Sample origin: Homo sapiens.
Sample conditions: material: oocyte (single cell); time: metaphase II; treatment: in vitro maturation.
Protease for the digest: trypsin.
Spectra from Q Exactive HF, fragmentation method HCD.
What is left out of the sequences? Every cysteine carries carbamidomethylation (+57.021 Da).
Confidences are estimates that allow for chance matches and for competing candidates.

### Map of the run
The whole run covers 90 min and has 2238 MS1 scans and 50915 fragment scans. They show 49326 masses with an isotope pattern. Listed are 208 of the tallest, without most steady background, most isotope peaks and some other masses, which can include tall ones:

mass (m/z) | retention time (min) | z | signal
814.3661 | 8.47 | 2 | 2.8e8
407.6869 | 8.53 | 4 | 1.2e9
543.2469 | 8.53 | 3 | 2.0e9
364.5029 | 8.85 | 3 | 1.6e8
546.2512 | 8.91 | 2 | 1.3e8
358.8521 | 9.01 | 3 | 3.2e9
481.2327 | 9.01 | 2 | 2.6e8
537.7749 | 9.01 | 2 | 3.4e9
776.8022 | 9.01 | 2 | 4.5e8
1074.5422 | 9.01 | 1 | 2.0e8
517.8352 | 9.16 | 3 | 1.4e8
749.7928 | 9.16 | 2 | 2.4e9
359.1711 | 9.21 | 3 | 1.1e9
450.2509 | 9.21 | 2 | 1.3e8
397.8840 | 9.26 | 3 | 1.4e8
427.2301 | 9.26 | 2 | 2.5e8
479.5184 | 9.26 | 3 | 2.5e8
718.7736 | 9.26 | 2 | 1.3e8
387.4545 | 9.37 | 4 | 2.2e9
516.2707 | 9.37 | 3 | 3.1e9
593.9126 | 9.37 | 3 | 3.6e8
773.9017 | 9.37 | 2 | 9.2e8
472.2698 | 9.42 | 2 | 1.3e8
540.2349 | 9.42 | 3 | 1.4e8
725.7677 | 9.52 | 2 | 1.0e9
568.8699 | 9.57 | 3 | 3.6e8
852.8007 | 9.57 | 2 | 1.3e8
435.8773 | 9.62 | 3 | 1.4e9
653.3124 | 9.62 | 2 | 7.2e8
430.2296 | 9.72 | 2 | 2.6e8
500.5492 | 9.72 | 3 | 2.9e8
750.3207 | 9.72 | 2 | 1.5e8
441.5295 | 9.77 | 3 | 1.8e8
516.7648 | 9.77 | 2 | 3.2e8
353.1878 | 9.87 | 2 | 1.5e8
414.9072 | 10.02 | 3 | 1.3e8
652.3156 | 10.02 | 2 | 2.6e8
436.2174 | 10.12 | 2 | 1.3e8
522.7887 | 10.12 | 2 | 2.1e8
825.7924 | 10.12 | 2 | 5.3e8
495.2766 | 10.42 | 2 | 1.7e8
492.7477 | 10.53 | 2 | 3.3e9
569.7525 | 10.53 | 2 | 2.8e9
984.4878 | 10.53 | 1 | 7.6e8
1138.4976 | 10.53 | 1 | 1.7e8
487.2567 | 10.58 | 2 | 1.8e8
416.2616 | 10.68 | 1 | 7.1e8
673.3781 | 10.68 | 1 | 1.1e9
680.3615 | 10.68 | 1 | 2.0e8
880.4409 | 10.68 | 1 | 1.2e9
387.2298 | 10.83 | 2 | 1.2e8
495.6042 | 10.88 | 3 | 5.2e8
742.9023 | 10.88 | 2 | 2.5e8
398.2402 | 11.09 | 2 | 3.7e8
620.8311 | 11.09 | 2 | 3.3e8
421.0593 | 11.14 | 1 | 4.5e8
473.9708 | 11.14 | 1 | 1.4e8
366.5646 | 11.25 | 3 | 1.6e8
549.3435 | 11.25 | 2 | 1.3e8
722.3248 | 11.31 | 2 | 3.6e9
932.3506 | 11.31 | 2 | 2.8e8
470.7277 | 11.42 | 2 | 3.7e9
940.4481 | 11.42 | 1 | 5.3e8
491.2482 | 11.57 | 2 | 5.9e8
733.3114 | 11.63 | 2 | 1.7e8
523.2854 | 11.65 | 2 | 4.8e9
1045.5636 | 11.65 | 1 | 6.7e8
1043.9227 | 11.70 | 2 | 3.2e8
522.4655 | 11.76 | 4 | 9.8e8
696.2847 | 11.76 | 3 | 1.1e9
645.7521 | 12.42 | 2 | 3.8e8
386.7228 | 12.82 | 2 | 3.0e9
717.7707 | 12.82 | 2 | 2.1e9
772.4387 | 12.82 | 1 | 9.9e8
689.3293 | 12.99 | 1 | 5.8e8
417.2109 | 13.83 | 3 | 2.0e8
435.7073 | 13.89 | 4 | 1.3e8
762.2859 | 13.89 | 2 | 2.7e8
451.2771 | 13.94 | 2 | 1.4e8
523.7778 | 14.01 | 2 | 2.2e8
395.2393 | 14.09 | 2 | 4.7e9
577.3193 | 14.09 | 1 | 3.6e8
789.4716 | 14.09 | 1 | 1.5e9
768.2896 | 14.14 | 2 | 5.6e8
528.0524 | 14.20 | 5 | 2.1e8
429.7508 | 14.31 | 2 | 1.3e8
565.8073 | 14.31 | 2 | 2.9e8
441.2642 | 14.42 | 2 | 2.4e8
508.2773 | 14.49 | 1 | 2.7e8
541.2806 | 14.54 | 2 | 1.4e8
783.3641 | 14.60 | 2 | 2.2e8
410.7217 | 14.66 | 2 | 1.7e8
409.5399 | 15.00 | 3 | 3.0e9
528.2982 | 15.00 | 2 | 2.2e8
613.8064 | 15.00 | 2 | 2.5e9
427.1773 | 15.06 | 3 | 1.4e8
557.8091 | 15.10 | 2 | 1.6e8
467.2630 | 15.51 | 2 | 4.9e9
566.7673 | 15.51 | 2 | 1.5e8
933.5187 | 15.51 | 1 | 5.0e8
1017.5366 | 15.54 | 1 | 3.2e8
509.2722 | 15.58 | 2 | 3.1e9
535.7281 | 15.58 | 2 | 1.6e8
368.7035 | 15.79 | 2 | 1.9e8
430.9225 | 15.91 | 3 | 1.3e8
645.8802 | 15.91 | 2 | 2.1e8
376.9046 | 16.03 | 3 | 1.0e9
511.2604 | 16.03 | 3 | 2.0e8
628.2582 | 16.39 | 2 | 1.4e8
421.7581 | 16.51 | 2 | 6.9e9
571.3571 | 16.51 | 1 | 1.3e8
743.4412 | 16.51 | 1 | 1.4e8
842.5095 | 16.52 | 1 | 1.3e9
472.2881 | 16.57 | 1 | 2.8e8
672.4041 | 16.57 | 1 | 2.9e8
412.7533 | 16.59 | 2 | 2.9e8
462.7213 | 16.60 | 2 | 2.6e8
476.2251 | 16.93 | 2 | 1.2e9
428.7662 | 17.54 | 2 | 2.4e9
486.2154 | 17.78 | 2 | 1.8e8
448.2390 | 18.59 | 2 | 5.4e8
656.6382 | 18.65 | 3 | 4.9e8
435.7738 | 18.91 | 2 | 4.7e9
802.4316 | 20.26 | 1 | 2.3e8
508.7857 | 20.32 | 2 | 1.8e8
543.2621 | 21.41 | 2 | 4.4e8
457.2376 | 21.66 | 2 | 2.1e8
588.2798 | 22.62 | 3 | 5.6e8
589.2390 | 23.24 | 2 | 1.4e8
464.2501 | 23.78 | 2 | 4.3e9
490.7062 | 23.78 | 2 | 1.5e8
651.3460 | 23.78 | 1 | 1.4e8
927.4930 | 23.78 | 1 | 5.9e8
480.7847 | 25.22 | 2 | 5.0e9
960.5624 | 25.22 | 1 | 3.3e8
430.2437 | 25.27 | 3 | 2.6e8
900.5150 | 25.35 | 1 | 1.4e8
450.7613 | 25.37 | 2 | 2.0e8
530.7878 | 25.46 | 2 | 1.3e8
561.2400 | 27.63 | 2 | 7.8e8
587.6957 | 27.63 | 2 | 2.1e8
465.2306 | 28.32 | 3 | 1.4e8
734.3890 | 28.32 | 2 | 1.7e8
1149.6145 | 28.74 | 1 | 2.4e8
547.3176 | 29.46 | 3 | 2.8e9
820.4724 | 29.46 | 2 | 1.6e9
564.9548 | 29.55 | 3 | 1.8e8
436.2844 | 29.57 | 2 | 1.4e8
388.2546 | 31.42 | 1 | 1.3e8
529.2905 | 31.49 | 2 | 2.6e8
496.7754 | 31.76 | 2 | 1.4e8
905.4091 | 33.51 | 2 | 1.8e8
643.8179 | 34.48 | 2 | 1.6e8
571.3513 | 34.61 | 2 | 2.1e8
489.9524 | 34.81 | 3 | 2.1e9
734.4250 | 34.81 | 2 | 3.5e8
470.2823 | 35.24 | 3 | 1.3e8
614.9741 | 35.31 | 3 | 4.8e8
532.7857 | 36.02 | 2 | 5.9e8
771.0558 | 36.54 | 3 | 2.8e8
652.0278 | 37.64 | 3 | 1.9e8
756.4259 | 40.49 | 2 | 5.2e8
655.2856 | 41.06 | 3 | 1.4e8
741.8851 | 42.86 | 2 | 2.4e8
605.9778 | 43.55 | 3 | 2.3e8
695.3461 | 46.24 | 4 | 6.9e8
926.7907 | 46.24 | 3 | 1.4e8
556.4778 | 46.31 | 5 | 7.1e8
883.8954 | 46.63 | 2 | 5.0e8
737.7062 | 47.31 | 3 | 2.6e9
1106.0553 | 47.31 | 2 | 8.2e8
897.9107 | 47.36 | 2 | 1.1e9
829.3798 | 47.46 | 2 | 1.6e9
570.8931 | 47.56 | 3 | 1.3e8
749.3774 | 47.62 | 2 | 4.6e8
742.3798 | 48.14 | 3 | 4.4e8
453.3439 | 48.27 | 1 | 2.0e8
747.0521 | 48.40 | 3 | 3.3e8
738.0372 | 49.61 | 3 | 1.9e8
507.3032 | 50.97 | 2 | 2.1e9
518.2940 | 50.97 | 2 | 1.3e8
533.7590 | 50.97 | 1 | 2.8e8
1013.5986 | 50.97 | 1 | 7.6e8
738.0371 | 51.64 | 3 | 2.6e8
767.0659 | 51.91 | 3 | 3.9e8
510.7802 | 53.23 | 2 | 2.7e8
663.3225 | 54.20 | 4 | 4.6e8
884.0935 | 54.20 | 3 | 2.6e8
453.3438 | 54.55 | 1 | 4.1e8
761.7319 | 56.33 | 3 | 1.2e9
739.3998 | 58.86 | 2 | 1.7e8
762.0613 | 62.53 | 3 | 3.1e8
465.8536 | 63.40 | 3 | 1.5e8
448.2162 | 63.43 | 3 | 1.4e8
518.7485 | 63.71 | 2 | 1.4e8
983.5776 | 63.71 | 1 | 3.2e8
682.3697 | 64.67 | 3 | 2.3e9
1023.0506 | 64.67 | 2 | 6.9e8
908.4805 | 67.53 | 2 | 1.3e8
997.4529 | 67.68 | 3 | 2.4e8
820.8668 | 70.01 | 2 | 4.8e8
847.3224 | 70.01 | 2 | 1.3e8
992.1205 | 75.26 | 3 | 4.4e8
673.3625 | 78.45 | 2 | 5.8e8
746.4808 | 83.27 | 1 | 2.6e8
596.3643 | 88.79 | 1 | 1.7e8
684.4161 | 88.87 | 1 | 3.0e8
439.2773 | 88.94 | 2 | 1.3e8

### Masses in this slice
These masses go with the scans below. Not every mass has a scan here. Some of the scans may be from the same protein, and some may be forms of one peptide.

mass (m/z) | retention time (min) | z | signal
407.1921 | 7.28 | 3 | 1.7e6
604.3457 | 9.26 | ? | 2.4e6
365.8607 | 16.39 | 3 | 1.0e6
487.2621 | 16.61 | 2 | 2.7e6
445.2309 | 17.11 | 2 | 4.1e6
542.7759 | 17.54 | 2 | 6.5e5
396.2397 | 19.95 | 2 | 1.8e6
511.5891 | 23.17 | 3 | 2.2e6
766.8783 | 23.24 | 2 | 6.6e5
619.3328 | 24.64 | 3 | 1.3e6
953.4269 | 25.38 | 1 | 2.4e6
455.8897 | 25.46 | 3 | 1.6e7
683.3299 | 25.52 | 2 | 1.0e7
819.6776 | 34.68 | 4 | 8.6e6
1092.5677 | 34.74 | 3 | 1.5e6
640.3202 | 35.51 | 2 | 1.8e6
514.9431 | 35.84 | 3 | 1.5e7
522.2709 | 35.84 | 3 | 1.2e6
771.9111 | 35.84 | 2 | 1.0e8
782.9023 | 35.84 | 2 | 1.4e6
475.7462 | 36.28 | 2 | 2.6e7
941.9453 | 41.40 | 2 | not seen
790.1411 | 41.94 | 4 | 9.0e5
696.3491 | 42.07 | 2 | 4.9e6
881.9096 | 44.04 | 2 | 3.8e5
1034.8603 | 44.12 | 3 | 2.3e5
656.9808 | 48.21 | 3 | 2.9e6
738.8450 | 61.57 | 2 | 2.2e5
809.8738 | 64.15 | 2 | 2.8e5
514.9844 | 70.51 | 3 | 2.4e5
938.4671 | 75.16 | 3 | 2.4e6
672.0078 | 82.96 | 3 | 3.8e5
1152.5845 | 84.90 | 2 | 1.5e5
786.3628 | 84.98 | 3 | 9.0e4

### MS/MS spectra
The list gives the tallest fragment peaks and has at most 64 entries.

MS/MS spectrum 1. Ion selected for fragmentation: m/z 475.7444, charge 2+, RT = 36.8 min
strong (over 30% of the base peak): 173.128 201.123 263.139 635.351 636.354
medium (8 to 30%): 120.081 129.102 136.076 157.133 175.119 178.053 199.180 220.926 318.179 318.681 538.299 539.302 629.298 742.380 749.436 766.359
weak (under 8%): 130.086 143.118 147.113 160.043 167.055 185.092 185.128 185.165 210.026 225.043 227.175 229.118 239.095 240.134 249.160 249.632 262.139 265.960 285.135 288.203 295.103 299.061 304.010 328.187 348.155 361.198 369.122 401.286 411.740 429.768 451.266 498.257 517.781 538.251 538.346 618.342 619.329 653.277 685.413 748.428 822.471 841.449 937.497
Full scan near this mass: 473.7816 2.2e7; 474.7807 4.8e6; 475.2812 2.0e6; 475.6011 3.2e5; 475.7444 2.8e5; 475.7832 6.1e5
Explained peaks:
147.11  y1 +K
262.14  y2 +D
538.25  y4 +FE
653.28  y5 +D
766.36  y6 +L
185.13  b2 +AL
129.10  y1-H2O
130.09  y1-NH3
157.13  a2
120.08  Imm-F
Best hit: ALLDFEDK
Conf.: 90%
Likely co-fragmented peptide: EKVDLVLMHWR, charge 3, m/z 475.93; its peaks: y1 175.12, y2 361.20, y3 498.26, y4 629.30, y5 742.38, y6 841.45

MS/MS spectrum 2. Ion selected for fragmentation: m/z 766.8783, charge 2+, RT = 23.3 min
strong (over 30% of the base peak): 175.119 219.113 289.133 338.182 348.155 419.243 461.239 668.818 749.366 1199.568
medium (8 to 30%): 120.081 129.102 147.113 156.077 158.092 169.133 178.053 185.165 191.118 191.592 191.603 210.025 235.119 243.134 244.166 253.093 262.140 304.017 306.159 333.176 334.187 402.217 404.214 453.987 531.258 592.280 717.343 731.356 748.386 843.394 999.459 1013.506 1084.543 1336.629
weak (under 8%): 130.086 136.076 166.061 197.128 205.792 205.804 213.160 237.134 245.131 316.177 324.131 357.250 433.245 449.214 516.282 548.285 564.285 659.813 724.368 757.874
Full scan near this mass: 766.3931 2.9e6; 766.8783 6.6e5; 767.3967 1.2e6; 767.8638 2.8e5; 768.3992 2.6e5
Explained peaks:
175.12  y1 +R
338.18  y2 +Y
843.39  y6
1013.51  y8 +AV
1084.54  y9 +A
1199.57  y10 +N(+0.98)
1336.63  y11 +H
668.82  y11²⁺
717.34  y12²⁺ +P
197.13  b2 +VP
334.19  b3 +H
449.21  b4 +N(+0.98)
158.09  y1-NH3
659.81  y11-H2O²⁺
316.18  b3-H2O
169.13  a2
757.87  parent-H2O²⁺
324.13  internal-HN(+0.98)A
136.08  Imm-Y
Best hit: VPHN(+0.98)AAVQVYDYR
Conf.: 99%

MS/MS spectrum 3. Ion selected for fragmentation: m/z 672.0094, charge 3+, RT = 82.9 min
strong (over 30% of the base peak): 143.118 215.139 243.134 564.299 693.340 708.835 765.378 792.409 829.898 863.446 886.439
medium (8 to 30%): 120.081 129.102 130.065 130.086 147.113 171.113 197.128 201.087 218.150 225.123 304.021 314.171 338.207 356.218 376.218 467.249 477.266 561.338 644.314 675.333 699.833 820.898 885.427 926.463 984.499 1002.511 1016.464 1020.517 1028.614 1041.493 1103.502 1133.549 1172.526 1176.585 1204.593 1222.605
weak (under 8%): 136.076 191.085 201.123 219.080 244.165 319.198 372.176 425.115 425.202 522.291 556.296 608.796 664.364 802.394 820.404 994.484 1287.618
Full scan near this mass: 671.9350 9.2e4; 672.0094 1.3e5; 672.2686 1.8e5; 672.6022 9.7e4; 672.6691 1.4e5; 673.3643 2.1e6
Explained peaks: none made
Best hit: none found

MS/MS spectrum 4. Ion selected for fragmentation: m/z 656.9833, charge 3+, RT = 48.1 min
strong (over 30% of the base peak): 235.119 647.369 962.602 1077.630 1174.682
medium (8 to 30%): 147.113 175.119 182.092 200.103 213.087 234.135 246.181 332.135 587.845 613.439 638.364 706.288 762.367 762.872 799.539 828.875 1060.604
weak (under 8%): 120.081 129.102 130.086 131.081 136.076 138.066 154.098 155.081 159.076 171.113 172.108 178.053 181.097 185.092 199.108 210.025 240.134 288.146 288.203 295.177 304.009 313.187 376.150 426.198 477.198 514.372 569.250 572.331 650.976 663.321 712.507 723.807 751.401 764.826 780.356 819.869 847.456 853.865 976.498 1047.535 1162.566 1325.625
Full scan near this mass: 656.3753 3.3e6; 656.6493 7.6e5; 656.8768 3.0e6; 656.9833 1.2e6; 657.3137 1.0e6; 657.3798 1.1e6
Explained peaks:
147.11  y1 +K
246.18  y2 +V
751.40  y6
723.81  y12²⁺
780.36  y13²⁺ +L
828.88  y14²⁺ +P
200.10  b2 +QA
313.19  b3 +I
129.10  y1-H2O
130.09  y1-NH3
847.46  y7-NH3
819.87  y14-H2O²⁺
182.09  b2-H2O
295.18  b3-H2O
172.11  a2
650.98  parent-H2O³⁺
136.08  Imm-Y
Best hit: QAIPLDENEGIYVQDVK plus a potassium ion in place of a proton (+37.956 Da), site not determined
Conf.: 40%
Next best: something unlisted 60%

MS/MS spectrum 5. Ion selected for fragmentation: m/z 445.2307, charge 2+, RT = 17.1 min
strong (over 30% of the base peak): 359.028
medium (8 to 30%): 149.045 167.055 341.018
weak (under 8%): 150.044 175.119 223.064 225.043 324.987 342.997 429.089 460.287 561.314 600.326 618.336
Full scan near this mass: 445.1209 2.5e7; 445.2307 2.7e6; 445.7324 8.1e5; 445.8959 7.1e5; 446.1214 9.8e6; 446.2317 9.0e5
Explained peaks:
175.12  y1 +R
561.31  y4 +TWV
618.34  y5 +G
600.33  y5-H2O
Best hit: GDVGTWVR
Conf.: 90%

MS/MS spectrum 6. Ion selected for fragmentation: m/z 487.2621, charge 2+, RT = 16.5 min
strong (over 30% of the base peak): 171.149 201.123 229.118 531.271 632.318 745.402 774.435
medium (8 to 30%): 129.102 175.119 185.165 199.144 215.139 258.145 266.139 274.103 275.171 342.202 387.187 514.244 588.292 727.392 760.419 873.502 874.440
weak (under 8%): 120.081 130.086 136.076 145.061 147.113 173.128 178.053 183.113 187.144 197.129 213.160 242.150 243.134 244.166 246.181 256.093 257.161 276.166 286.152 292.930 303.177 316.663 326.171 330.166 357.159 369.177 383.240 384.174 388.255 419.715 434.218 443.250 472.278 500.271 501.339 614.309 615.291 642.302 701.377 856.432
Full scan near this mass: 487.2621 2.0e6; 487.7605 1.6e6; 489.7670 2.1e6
Explained peaks:
175.12  y1 +R
303.18  y2 +Q
434.22  y3 +M
531.27  y4 +P
266.14  y4²⁺
632.32  y5 +T
316.66  y5²⁺
745.40  y6 +L
874.44  y7 +E
229.12  b2 +VE
342.20  b3 +L
443.25  b4 +T
286.15  y2-NH3
514.24  y4-NH3
614.31  y5-H2O
615.29  y5-NH3
727.39  y6-H2O
856.43  y7-H2O
201.12  a2
187.14  internal-LT-CO
197.13  internal-LT-H2O
215.14  internal-LT
243.13  internal-EL
357.16  internal-PMQ
Best hit: VELTPMQR
Conf.: 99%

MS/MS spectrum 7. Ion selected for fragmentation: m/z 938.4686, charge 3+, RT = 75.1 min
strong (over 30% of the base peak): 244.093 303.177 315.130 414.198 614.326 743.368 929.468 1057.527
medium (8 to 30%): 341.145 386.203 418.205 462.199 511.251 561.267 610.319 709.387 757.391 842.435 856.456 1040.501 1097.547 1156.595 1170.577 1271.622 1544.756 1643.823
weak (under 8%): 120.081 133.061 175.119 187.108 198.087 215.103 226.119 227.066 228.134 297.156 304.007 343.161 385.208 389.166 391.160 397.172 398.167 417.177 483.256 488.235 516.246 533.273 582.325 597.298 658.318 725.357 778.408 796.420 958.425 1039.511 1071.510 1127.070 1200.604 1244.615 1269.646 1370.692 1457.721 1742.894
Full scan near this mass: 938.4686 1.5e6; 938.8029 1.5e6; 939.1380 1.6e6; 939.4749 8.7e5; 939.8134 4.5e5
Explained peaks:
175.12  y1 +R
303.18  y2 +Q
418.21  y3 +D
614.33  y5 +PV
743.37  y6 +E
842.44  y7 +V
929.47  y8 +S
1057.53  y9 +Q
1156.60  y10 +V
1271.62  y11 +D
1370.69  y12 +V
1457.72  y13 +S
1544.76  y14 +S
1643.82  y15 +V
1742.89  y16 +V
1127.07  y21²⁺
1200.60  y22²⁺ +F
244.09  b2 +DQ
315.13  b3 +A
414.20  b4 +V
561.27  b5 +F
658.32  b6 +P
958.43  b9 +QN(+0.98)G
1071.51  b10 +L
1170.58  b11 +V
1269.65  b12 +V
597.30  y5-NH3
725.36  y6-H2O
1039.51  y9-H2O
1040.50  y9-NH3
227.07  b2-NH3
397.17  b4-NH3
386.20  a4
533.27  a5
187.11  internal-VS
215.10  internal-VD
226.12  internal-PQ
228.13  internal-VQ
341.15  internal-PQN(+0.98)
343.16  internal-DVQ
385.21  internal-N(+0.98)GLV
389.17  internal-SSVD
398.17  internal-PQN(+0.98)G
511.25  internal-PQN(+0.98)GL
610.32  internal-PQN(+0.98)GLV
120.08  Imm-F
Best hit: DQAVFPQN(+0.98)GLVVSSVDVQSVEPVDQR
Conf.: 95%

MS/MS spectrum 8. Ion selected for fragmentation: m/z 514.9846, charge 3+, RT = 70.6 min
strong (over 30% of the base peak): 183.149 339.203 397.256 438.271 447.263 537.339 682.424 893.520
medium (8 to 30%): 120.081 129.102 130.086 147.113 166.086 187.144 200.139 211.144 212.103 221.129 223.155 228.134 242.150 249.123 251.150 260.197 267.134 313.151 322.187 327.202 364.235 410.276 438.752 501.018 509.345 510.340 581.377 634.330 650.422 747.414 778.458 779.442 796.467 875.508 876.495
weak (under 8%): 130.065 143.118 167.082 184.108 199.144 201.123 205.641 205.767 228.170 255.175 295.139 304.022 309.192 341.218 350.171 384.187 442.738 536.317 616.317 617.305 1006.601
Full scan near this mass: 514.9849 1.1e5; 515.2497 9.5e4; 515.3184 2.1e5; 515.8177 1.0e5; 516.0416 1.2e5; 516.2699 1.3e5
Explained peaks:
147.11  y1 +K
260.20  y2 +L
397.26  y3 +H
510.34  y4 +L
581.38  y5 +A
682.42  y6 +T
796.47  y7 +N
893.52  y8 +P
447.26  y8²⁺
1006.60  y9 +L
211.14  b2 +PL
339.20  b3 +Q
438.27  b4 +V
537.34  b5 +V
650.42  b6 +L
129.10  y1-H2O
130.09  y1-NH3
778.46  y7-H2O
779.44  y7-NH3
875.51  y8-H2O
876.50  y8-NH3
438.75  y8-NH3²⁺
183.15  a2
410.28  a4
509.35  a5
184.11  internal-PN-CO
199.14  internal-VV
200.14  internal-QV-CO
212.10  internal-PN
223.16  internal-LH-CO
228.13  internal-QV
242.15  internal-LQ
251.15  internal-LH
295.14  internal-PNT-H2O
313.15  internal-PNT
322.19  internal-ALH
327.20  internal-QVV
341.22  internal-LQV
364.24  internal-LHL
384.19  internal-PNTA
634.33  internal-PNTALH
Best hit: PLQVVLPNTALHLK
Conf.: 99%

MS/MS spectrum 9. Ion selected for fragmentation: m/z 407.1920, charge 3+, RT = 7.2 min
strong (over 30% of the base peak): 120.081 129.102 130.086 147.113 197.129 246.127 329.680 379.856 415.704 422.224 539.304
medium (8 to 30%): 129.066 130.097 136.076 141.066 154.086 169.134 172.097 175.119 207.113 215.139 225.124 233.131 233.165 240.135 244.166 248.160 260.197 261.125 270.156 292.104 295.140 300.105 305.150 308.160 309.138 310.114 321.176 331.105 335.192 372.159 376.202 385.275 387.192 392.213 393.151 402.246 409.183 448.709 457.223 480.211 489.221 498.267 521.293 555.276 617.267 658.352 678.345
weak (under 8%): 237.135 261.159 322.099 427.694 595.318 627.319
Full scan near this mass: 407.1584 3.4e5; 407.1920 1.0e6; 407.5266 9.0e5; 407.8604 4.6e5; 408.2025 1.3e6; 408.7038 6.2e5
Explained peaks:
147.11  y1 +K
248.16  y2 +T
335.19  y3 +S
422.22  y4 +S
521.29  y5 +V
658.35  y6 +H
329.68  y6²⁺
387.19  y7²⁺ +D
415.70  y8²⁺ +G
489.22  y9²⁺ +M(+15.99)
129.10  y1-H2O
130.09  y1-NH3
457.22  y9-CH4SO²⁺
480.21  y9-H2O²⁺
225.12  b2-H2O
372.16  b3-H2O
215.14  a2
310.11  internal-GDH
409.18  internal-GDHV
Best hit: ELM(+15.99)GDHVSSTK
Conf.: 99%

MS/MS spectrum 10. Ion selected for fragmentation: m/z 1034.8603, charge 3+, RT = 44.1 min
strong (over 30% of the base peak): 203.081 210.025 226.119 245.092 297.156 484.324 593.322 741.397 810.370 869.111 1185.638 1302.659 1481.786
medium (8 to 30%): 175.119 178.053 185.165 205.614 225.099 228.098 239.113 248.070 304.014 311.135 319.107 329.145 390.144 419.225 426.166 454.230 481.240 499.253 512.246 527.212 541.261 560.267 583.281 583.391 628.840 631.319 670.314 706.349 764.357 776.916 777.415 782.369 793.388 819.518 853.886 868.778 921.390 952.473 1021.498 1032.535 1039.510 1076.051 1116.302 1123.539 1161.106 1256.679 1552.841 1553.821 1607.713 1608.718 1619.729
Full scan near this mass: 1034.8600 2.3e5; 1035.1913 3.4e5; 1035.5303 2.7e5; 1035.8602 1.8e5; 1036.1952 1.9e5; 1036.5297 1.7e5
Explained peaks:
175.12  y1 +R
484.32  y4 +PVL
583.39  y5 +V
819.52  y7 +HV
1185.64  y11
593.32  y11²⁺
1256.68  y12 +A
628.84  y12²⁺
1481.79  y14 +PQ
741.40  y14²⁺
776.92  y15²⁺ +A
1032.54  y20²⁺
1076.05  y21²⁺ +S
1161.11  y23²⁺ +GI
1302.66  y26²⁺ +PGE
499.25  b6
782.37  b9 +PGE
952.47  b11 +GI
1039.51  b12 +S
297.16  b4-H2O
481.24  b6-H2O
764.36  b9-H2O
1021.50  b12-H2O
226.12  internal-PQ
329.15  internal-SGPS
454.23  internal-PGEGI
512.25  internal-PQSAQ
541.26  internal-PGEGIS
583.28  internal-PQSAQA
777.42  y15²⁺+i
Best hit: VASGPSPGEGISPQSAQAPQAPGDN(-17.03)HVVPVLR
Conf.: 35%
Next best: something unlisted 65%

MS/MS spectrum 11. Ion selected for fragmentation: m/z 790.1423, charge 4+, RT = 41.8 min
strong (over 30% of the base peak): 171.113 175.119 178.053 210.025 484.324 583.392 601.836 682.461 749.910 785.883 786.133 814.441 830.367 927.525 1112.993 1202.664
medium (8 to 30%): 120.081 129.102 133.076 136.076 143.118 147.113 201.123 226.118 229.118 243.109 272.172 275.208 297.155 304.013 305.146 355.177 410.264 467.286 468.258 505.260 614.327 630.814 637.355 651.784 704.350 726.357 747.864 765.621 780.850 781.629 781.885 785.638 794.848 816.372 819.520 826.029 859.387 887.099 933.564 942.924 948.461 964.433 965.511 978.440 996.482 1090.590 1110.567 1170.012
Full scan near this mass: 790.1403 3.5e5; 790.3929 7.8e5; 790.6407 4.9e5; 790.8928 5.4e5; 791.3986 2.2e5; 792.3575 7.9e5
Explained peaks:
175.12  y1 +R
484.32  y4 +PVL
583.39  y5 +V
682.46  y6 +V
819.52  y7 +H
410.26  y7²⁺
933.56  y8 +N
467.29  y8²⁺
1202.66  y11 +PGD
601.84  y11²⁺
637.36  y12²⁺ +A
749.91  y14²⁺ +PQ
887.10  y26³⁺
948.46  y28³⁺ +PS
996.48  y30³⁺ +SG
171.11  b2 +VA
297.16  b4-H2O
143.12  a2
785.64  parent-H2O⁴⁺
785.88  parent-NH3⁴⁺
201.12  internal-IS
226.12  internal-PQ
786.13  parent-NH3⁴⁺+i
Best hit: VASGPSPGEGISPQSAQAPQAPGDNHVVPVLR with a potassium ion in place of a proton (+37.956 Da) (unlocalised)
Conf.: 40%
Next best: something unlisted 60%

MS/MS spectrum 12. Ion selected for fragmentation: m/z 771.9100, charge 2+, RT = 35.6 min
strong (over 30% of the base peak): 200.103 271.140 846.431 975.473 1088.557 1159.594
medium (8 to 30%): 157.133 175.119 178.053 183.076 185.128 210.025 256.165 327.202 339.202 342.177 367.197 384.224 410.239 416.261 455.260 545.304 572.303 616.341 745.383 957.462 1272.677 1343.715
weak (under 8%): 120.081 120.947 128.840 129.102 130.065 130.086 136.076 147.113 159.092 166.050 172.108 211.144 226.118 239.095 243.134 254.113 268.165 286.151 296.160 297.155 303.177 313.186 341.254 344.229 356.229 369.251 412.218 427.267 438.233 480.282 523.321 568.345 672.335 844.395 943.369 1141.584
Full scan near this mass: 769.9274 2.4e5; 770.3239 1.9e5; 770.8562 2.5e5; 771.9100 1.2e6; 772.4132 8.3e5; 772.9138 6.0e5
Explained peaks:
175.12  y1 +R
303.18  y2 +Q
416.26  y3 +L
545.30  y4 +E
616.34  y5 +A
745.38  y6 +E
846.43  y7 +T
975.47  y8 +E
1088.56  y9 +I
1159.59  y10 +A
1272.68  y11 +L
1343.72  y12 +A
200.10  b2 +AQ
271.14  b3 +A
384.22  b4 +L
455.26  b5 +A
568.35  b6 +I
286.15  y2-NH3
957.46  y8-H2O
1141.58  y10-H2O
183.08  b2-NH3
254.11  b3-NH3
367.20  b4-NH3
438.23  b5-NH3
172.11  a2
356.23  a4
427.27  a5
157.13  internal-AL-CO
185.13  internal-AL
243.13  internal-IE
256.17  internal-ALA
313.19  internal-QAL
369.25  internal-ALAI
Best hit: AQALAIETEAELQR
Conf.: 99%

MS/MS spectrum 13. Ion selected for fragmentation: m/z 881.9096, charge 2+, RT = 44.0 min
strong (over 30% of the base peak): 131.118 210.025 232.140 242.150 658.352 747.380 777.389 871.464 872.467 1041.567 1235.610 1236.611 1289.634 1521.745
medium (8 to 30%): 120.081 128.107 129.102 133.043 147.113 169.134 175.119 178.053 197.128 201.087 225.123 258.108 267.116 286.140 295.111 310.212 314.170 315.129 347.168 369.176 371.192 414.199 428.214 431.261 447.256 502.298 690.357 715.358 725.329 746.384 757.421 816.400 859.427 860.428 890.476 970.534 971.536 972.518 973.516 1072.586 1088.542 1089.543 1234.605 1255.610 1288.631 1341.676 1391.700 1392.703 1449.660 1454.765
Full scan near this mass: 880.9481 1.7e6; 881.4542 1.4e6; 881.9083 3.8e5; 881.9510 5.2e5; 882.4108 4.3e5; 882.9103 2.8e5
Explained peaks: none made
Best hit: no peptide assigned

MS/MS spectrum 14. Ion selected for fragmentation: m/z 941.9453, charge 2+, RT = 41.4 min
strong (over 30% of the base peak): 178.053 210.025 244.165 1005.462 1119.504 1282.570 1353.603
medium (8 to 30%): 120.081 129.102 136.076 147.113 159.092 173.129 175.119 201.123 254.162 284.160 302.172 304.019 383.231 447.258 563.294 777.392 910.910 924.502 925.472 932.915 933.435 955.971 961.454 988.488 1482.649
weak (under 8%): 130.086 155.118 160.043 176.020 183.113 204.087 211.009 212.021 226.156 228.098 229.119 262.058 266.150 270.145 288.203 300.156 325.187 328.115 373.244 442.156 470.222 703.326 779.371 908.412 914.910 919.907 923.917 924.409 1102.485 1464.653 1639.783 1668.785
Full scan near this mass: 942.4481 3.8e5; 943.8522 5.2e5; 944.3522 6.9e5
Explained peaks:
175.12  y1 +R
563.29  y4 +TWT
779.37  y6 +TD
908.41  y7 +E
1005.46  y8 +P
1119.50  y9 +N
1282.57  y10 +Y
1353.60  y11 +A
1482.65  y12 +E
201.12  b2 +LS
302.17  b3 +T
1102.49  y9-NH3
1464.65  y12-H2O
183.11  b2-H2O
284.16  b3-H2O
383.23  b4-H2O
173.13  a2
933.44  parent-NH3²⁺
229.12  internal-VE
300.16  internal-VEA
136.08  Imm-Y
159.09  Imm-W
Best hit: LSTVEAYNPETDTWTR
Conf.: 99%

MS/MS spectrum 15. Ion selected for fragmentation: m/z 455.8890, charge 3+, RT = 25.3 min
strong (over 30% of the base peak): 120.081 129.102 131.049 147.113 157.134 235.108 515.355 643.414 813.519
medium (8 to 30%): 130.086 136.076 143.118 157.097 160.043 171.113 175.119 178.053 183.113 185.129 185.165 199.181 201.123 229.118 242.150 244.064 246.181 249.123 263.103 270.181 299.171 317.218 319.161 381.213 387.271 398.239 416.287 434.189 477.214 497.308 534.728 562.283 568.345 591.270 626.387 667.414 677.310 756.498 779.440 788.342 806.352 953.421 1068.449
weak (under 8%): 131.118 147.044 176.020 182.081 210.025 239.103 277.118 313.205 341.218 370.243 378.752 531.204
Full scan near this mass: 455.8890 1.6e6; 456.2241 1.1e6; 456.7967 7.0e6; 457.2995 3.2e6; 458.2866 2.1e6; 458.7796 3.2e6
Relative to scan 1, the neutral mass is about 415.17 Da heavier. The peaks in common include that scan's b2 and y1. Shifted by that mass: that scan's y2 to 677.31 (y6 here), y4 to 953.42 (y8 here), y5 to 1068.45 (y9 here).
Explained peaks:
147.11  y1 +K
319.16  y3 +GD
434.19  y4 +D
562.28  y5 +K
677.31  y6 +D
806.35  y7 +E
953.42  y8 +F
477.21  y8²⁺
1068.45  y9 +D
534.73  y9²⁺
591.27  y10²⁺ +L
185.13  b2 +AL
129.10  y1-H2O
130.09  y1-NH3
788.34  y7-H2O
157.13  a2
120.08  Imm-F
Best hit: ALLDFEDKDGDK
Conf.: 99%

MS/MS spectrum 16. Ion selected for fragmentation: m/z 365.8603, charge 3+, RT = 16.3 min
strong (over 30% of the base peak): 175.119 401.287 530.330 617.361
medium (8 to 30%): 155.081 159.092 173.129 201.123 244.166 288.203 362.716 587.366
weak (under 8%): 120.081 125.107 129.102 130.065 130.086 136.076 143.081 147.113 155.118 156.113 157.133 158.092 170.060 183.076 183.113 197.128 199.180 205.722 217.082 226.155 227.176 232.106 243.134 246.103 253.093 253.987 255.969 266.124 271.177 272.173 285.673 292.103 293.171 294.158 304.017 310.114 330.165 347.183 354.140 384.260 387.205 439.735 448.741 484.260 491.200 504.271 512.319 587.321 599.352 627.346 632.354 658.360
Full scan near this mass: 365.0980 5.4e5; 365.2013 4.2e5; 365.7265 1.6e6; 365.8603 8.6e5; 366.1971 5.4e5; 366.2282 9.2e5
Explained peaks:
175.12  y1 +R
288.20  y2 +I
401.29  y3 +L
587.37  y4 +W
362.72  y5²⁺ +H
448.74  y7²⁺ +GD
484.26  y8²⁺ +A
158.09  y1-NH3
271.18  y2-NH3
384.26  y3-NH3
285.67  y4-NH3²⁺
439.74  y7-H2O²⁺
183.08  b2-NH3
354.14  b4-H2O
491.20  b5-H2O
246.10  b5-H2O²⁺
310.11  internal-GDH
159.09  Imm-W
Best hit: QAGDHWLIR
Conf.: 99%

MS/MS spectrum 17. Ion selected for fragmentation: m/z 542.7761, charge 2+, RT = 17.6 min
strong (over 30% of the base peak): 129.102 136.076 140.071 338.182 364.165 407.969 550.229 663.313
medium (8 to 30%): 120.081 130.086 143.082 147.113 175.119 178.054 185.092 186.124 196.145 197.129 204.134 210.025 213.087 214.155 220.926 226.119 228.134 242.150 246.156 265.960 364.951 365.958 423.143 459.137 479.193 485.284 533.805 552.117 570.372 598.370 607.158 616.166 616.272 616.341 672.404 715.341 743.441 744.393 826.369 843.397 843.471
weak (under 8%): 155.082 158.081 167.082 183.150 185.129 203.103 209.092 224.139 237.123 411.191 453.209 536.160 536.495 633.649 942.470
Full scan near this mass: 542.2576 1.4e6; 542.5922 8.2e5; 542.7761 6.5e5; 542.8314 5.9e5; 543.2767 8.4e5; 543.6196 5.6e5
Against scan 2, this peptide measures about 448.20 Da lighter. Recurring here: scan 2's y1, y2 and y6.
Explained peaks:
175.12  y1 +R
338.18  y2 +Y
453.21  y3 +D
616.27  y4 +Y
715.34  y5 +V
843.40  y6 +Q
942.47  y7 +V
143.08  b2 +AA
242.15  b3 +V
826.37  y6-NH3
224.14  b3-H2O
214.16  a3
136.08  Imm-Y
Best hit: AAVQVYDYR
Conf.: 99%

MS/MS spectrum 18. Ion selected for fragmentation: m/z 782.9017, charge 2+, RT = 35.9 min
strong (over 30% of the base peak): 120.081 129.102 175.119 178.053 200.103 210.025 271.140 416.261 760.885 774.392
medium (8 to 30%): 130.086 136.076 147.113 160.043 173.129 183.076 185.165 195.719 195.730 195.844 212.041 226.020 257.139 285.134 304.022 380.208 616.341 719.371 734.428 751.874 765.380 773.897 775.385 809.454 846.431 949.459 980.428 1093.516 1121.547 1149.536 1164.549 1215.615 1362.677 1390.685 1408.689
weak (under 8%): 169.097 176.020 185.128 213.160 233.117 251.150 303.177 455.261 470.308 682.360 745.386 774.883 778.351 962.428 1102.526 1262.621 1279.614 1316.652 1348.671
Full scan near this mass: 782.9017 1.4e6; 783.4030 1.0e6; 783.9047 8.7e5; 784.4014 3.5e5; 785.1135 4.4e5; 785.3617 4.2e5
Against scan 12, this peptide measures about 21.98 Da heavier. The peaks in common include scan 12's b3, b5, y1, y2, y3, y5, y6 and y7.
Explained peaks:
175.12  y1 +R
303.18  y2 +Q
416.26  y3 +L
616.34  y5 +AE
745.39  y6 +E
846.43  y7 +T
200.10  b2 +AQ
271.14  b3 +A
455.26  b5 +LA
719.37  b7 +IE(+21.98)
949.46  b9 +TE
1149.54  b11 +AE
1262.62  b12 +L
1390.69  b13 +Q
980.43  y8-NH3
1093.52  y9-NH3
1164.55  y10-NH3
1348.67  y12-NH3
183.08  b2-NH3
1121.55  a11
773.90  parent-H2O²⁺
774.39  parent-NH3²⁺
185.13  internal-AL
Best hit: AQALAIETEAELQR with a sodium ion in place of a proton (+21.982 Da); the site is not settled
Conf.: 90%

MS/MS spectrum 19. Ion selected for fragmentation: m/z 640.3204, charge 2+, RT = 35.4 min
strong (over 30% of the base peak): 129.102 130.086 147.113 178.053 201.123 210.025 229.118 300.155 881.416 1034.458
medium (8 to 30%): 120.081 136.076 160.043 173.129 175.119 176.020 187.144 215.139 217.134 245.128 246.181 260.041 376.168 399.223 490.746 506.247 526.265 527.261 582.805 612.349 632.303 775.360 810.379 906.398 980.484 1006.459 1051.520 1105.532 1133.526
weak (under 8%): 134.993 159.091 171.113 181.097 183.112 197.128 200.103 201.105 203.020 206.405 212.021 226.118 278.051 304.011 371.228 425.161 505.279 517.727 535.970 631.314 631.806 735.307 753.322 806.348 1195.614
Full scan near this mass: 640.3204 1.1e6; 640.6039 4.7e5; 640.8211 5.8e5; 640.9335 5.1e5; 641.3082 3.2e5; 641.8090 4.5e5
Explained peaks:
147.11  y1 +K
246.18  y2 +V
505.28  y4 +MQ
810.38  y7 +GPE(+21.98)
881.42  y8 +A
980.48  y9 +V
490.75  y9²⁺
1051.52  y10 +A
526.27  y10²⁺
582.81  y11²⁺ +L
229.12  b2 +DL
300.16  b3 +A
399.22  b4 +V
775.36  b8
906.40  b9 +M
1034.46  b10 +Q
1133.53  b11 +V
129.10  y1-H2O
130.09  y1-NH3
201.12  a2
371.23  a4
1006.46  a10
1105.53  a11
631.31  parent-H2O²⁺
631.81  parent-NH3²⁺
171.11  internal-AV
226.12  internal-AGP
632.30  parent-NH3²⁺+i
Best hit: DLAVAGPEMQVK, carrying a sodium ion in place of a proton (+21.982 Da) at an undetermined site
Conf.: 90%

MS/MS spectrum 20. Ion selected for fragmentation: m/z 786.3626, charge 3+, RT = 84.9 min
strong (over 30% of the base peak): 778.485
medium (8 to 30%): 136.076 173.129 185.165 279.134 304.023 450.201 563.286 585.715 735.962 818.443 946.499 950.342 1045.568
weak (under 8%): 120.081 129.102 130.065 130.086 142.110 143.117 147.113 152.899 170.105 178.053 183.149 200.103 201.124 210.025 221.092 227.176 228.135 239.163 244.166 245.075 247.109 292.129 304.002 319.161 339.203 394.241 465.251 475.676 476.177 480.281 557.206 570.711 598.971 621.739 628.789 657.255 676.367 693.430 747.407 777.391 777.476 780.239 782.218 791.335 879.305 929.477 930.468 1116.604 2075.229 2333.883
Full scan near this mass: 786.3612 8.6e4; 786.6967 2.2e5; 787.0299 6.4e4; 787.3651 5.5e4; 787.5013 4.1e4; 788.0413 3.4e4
Explained peaks:
147.11  y1 +K
319.16  y3 +GD
450.20  y4 +M
563.29  y5 +L
676.37  y6 +I
747.41  y7 +A
818.44  y8 +A
946.50  y9 +Q
1045.57  y10 +V
1116.60  y11 +A
201.12  b2 +SI
780.24  b7
879.31  b8 +V
950.34  b9 +A
129.10  y1-H2O
130.09  y1-NH3
929.48  y9-NH3
173.13  a2
200.10  internal-GAA
292.13  internal-AYG
136.08  Imm-Y
Best hit: SINPDEAVAYGAAVQAAILMGDK, carrying an iron(III) ion in place of three protons (+52.911 Da) at an undetermined site
Conf.: 90%

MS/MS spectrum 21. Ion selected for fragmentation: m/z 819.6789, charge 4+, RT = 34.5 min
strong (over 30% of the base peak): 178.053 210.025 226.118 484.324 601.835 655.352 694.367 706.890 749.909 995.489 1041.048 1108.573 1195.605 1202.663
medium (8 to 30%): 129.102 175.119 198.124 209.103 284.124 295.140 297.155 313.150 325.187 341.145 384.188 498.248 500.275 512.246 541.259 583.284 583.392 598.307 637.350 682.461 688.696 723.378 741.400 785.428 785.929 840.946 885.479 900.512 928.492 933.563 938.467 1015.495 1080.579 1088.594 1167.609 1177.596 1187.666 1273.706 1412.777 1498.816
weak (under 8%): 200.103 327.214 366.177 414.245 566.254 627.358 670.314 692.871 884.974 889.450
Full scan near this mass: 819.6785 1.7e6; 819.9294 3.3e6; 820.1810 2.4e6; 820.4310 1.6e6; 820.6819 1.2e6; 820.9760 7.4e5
Explained peaks:
175.12  y1 +R
484.32  y4 +PVL
583.39  y5 +V
682.46  y6 +V
933.56  y8 +NH
1202.66  y11 +PGD
601.84  y11²⁺
1273.71  y12 +A
637.35  y12²⁺
1498.82  y14 +PQ
749.91  y14²⁺
500.28  y14³⁺
785.43  y15²⁺ +A
884.97  y17²⁺ +AQ
928.49  y18²⁺ +S
1041.05  y20²⁺ +PQ
694.37  y20³⁺
723.38  y21³⁺ +S
327.21  b3 +RVA
414.25  b4 +S
655.35  b7 +GPS
938.47  b10 +PGE
995.49  b11 +G
498.25  b11²⁺
1108.57  b12 +I
1195.61  b13 +S
598.31  b13²⁺
889.45  b19²⁺
692.87  y13-NH3²⁺
741.40  y14-NH3²⁺
840.95  y16-NH3²⁺
1177.60  b13-H2O
627.36  a7
1080.58  a12
1167.61  a13
198.12  internal-PQ-CO
200.10  internal-AQ
226.12  internal-PQ
284.12  internal-PGE
295.14  internal-SPQ-H2O
297.16  internal-QAP
313.15  internal-SPQ
341.15  internal-PGEG
384.19  internal-PQSA
512.25  internal-PQSAQ
541.26  internal-PGEGIS
566.25  internal-PQAPGD
583.28  internal-PQSAQA
785.93  y15²⁺+i
885.48  y17²⁺+i
Best hit: RVASGPSPGEGISPQSAQAPQAPGDNHVVPVLR
Conf.: 99%
Likely co-fragmented peptide: KVPQVSTPTLVEVSR, charge 2, m/z 820.47; its peaks: y8 900.51, y10 1088.59, y11 1187.67, y13 1412.78

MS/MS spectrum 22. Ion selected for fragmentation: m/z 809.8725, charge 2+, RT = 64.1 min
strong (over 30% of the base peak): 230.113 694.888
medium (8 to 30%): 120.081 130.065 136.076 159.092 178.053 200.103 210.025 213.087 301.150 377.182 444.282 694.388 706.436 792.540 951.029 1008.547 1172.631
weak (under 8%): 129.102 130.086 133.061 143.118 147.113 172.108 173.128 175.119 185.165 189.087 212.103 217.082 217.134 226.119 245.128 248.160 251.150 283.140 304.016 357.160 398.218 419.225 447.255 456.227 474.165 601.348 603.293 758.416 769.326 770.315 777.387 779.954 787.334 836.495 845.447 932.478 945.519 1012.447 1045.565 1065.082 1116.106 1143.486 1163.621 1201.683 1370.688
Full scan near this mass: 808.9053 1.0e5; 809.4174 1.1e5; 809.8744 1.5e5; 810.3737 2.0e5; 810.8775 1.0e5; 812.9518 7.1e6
Explained peaks:
133.06  y1 +N
377.18  y3 +FP
230.11  b3 +AGT
301.15  b4 +A
787.33  b8
1012.45  b10 +PQ
1143.49  b11 +M
213.09  y2-NH3
212.10  b3-H2O
283.14  b4-H2O
769.33  b8-H2O
770.32  b8-NH3
357.16  internal-PQM
456.23  internal-PQMV
603.29  internal-PQMVF
120.08  Imm-F
159.09  Imm-W
Best hit: AGTAGWNEPQMVFPN
Conf.: 99%

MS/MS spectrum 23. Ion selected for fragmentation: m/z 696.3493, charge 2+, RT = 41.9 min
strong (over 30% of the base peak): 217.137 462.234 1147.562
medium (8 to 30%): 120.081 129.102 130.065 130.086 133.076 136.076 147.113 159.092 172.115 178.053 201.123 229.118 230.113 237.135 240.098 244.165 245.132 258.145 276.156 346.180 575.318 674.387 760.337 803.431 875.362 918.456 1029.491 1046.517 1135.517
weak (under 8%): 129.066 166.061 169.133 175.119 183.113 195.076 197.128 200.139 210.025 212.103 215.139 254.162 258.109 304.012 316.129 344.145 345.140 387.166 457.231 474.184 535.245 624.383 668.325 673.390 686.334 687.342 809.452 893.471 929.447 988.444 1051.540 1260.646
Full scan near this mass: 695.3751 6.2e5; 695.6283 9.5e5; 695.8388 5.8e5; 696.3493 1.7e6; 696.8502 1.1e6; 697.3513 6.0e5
Explained peaks:
147.11  y1 +K
276.16  y2 +E
462.23  y3 +W
575.32  y4 +L
674.39  y5 +V
803.43  y6 +E
918.46  y7 +D
1046.52  y8 +Q
1147.56  y9 +T
1260.65  y10 +L
245.13  b2 +ML
346.18  b3 +T
129.10  y1-H2O
130.09  y1-NH3
258.15  y2-H2O
1029.49  y8-NH3
217.14  a2
687.34  parent-H2O²⁺
197.13  internal-LT-H2O
201.12  internal-EV-CO
212.10  internal-TQ-H2O
215.14  internal-LT
229.12  internal-EV
230.11  internal-TQ
316.13  internal-WE
344.15  internal-DEV
345.14  internal-TQD
457.23  internal-DEVL
474.18  internal-TQDE
159.09  Imm-W
Best hit: MLTQDEVLWEK
Conf.: 99%

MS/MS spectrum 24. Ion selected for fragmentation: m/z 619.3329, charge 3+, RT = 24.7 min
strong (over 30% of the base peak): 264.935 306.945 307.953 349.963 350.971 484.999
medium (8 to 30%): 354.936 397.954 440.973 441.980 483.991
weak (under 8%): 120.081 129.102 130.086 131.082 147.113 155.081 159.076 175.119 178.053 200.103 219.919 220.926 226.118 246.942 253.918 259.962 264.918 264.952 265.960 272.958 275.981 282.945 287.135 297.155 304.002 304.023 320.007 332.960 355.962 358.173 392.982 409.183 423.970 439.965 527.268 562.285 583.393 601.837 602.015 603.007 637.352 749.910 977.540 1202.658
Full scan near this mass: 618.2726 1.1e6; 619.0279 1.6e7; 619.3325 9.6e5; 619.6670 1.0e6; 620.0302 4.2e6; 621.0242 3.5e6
Against scan 21, the neutral mass is about 1419.71 Da lighter. Shared peaks include that scan's y1, y5, y11, y11²⁺, y12²⁺ and y14²⁺.
Explained peaks:
175.12  y1 +R
583.39  y5
1202.66  y11
601.84  y11²⁺
637.35  y12²⁺ +A
749.91  y14²⁺ +PQ
159.08  b2 +SA
287.14  b3 +Q
358.17  b4 +A
131.08  a2
Best hit: SAQAPQAPGDNHVVPVLR
Conf.: 85%
Next best: something unlisted 15%

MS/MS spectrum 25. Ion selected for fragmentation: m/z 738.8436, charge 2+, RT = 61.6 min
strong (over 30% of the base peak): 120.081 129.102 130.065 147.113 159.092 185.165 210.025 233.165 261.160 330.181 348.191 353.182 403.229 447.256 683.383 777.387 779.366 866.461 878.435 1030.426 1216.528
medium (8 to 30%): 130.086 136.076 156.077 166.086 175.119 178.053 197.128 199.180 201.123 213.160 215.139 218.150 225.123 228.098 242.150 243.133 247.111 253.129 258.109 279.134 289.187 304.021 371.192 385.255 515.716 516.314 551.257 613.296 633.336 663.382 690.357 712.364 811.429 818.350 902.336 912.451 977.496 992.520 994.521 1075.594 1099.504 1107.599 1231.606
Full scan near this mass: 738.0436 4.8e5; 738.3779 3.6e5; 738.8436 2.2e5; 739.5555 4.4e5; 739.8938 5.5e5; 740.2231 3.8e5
Explained peaks:
147.11  y1 +K
818.35  y7
1030.43  y9 +PD
515.72  y9²⁺
1216.53  y11 +SV
261.16  b2 +LF
348.19  b3 +S
447.26  b4 +V
1099.50  b10
129.10  y1-H2O
130.09  y1-NH3
330.18  b3-H2O
233.17  a2
120.08  Imm-F
Best hit: LFSVPDFVGDACK and a sodium ion in place of a proton (+21.982 Da), position not fixed by the fragments
Conf.: 90%

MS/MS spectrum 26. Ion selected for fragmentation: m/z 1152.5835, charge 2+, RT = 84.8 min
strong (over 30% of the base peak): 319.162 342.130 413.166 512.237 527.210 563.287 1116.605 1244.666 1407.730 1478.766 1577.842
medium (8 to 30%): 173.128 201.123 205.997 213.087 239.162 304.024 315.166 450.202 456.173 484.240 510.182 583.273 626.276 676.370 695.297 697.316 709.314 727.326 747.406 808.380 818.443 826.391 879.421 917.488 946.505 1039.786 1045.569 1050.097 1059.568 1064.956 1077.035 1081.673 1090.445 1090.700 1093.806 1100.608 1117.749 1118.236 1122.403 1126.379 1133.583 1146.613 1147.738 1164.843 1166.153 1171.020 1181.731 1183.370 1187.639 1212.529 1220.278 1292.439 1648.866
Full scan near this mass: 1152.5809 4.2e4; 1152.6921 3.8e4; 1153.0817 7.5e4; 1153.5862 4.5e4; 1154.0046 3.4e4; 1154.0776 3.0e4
Against scan 20, this peptide measures about 52.91 Da lighter. Recurring here: scan 20's y4, y5, y6, y7, y8, y9, y10 and y11. Shifted by that mass: scan 20's b7 to 727.33, b8 to 826.39.
Explained peaks:
319.16  y3 +GDK
450.20  y4 +M
563.29  y5 +L
676.37  y6 +I
747.41  y7 +A
818.44  y8 +A
946.51  y9 +Q
1045.57  y10 +V
1116.61  y11 +A
1187.64  y12 +A
1244.67  y13 +G
1407.73  y14 +Y
1478.77  y15 +A
1577.84  y16 +V
1648.87  y17 +A
201.12  b2 +SI
315.17  b3 +N
727.33  b7
826.39  b8 +V
709.31  b7-H2O
808.38  b8-H2O
879.42  b9-H2O
173.13  a2
213.09  internal-PD
342.13  internal-PDE
413.17  internal-PDEA
456.17  internal-NPDE
512.24  internal-PDEAV
583.27  internal-PDEAVA
Best hit: SINPDEAVAYGAAVQAAILMGDK
Conf.: 99%

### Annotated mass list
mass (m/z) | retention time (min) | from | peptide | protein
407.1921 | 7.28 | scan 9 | ELM(+15.99)GDHVSSTK | ACTL8
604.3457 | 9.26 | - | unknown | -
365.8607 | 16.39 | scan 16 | QAGDHWLIR | MVP
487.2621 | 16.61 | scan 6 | VELTPMQR | ACTL8
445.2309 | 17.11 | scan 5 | GDVGTWVR | TBCD
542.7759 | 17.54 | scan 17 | AAVQVYDYR | MVP
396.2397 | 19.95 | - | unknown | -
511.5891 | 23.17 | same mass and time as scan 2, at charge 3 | VPHN(+0.98)AAVQVYDYR | MVP
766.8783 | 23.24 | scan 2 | VPHN(+0.98)AAVQVYDYR | MVP
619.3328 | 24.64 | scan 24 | SAQAPQAPGDNHVVPVLR | MVP
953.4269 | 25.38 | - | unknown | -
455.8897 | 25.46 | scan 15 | ALLDFEDKDGDK | MVP
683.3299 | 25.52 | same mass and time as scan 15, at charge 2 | ALLDFEDKDGDK | MVP
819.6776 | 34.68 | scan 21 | RVASGPSPGEGISPQSAQAPQAPGDNHVVPVLR | MVP
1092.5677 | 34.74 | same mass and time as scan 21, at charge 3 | RVASGPSPGEGISPQSAQAPQAPGDNHVVPVLR | MVP
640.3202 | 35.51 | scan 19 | DLAVAGPEMQVK, carrying a sodium ion in place of a proton (+21.982 Da) at an undetermined site | MVP
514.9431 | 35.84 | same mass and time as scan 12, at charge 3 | AQALAIETEAELQR | MVP
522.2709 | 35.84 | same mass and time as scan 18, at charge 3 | AQALAIETEAELQR with a sodium ion in place of a proton (+21.982 Da); the site is not settled | MVP
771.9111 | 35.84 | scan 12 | AQALAIETEAELQR | MVP
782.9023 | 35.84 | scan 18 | AQALAIETEAELQR with a sodium ion in place of a proton (+21.982 Da); the site is not settled | MVP
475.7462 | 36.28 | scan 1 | ALLDFEDK | MVP
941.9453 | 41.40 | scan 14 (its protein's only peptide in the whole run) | LSTVEAYNPETDTWTR | KLHL18 (rests on one peptide)
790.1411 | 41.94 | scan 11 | VASGPSPGEGISPQSAQAPQAPGDNHVVPVLR and a potassium ion in place of a proton (+37.956 Da), position not fixed by the fragments (only a guess) | MVP, if the peptide is right
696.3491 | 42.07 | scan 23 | MLTQDEVLWEK | MVP
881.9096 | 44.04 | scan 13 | unknown | -
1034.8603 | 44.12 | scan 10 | VASGPSPGEGISPQSAQAPQAPGDN(-17.03)HVVPVLR (only a guess) | MVP, if the peptide is right
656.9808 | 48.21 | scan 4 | QAIPLDENEGIYVQDVK with a potassium ion in place of a proton (+37.956 Da); the site is not settled (only a guess) | MVP, if the peptide is right
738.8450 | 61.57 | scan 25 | LFSVPDFVGDACK plus a sodium ion in place of a proton (+21.982 Da), site not determined | MVP
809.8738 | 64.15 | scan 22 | AGTAGWNEPQMVFPN | ACTL8
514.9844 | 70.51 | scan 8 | PLQVVLPNTALHLK | MVP
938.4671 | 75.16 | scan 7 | DQAVFPQN(+0.98)GLVVSSVDVQSVEPVDQR | MVP
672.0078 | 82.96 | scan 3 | unknown | -
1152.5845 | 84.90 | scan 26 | SINPDEAVAYGAAVQAAILMGDK | HSPA1A (or a close relative)
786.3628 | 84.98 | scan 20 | SINPDEAVAYGAAVQAAILMGDK, carrying an iron(III) ion in place of three protons (+52.911 Da) at an undetermined site | HSPA1A (or a close relative)

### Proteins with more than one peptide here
- Scans 1, 2, 7, 8, 12, 15, 16, 17, 18, 19, 21, 23, 24 and 25: 13 peptides of Major vault protein (MVP, Q14764). These scans cover residues 111-136, 352-360, 407-417, 462-474, 561-573, 624-649, 748-761, 809-820 and 861-893 of its 893 residues. Scans 4, 10 and 11 may belong here too.
- Scans 6, 9 and 22: 3 peptides of Actin-like protein 8 (ACTL8, Q9H568). These scans cover residues 17-31, 246-253 and 314-324 of its 366 residues.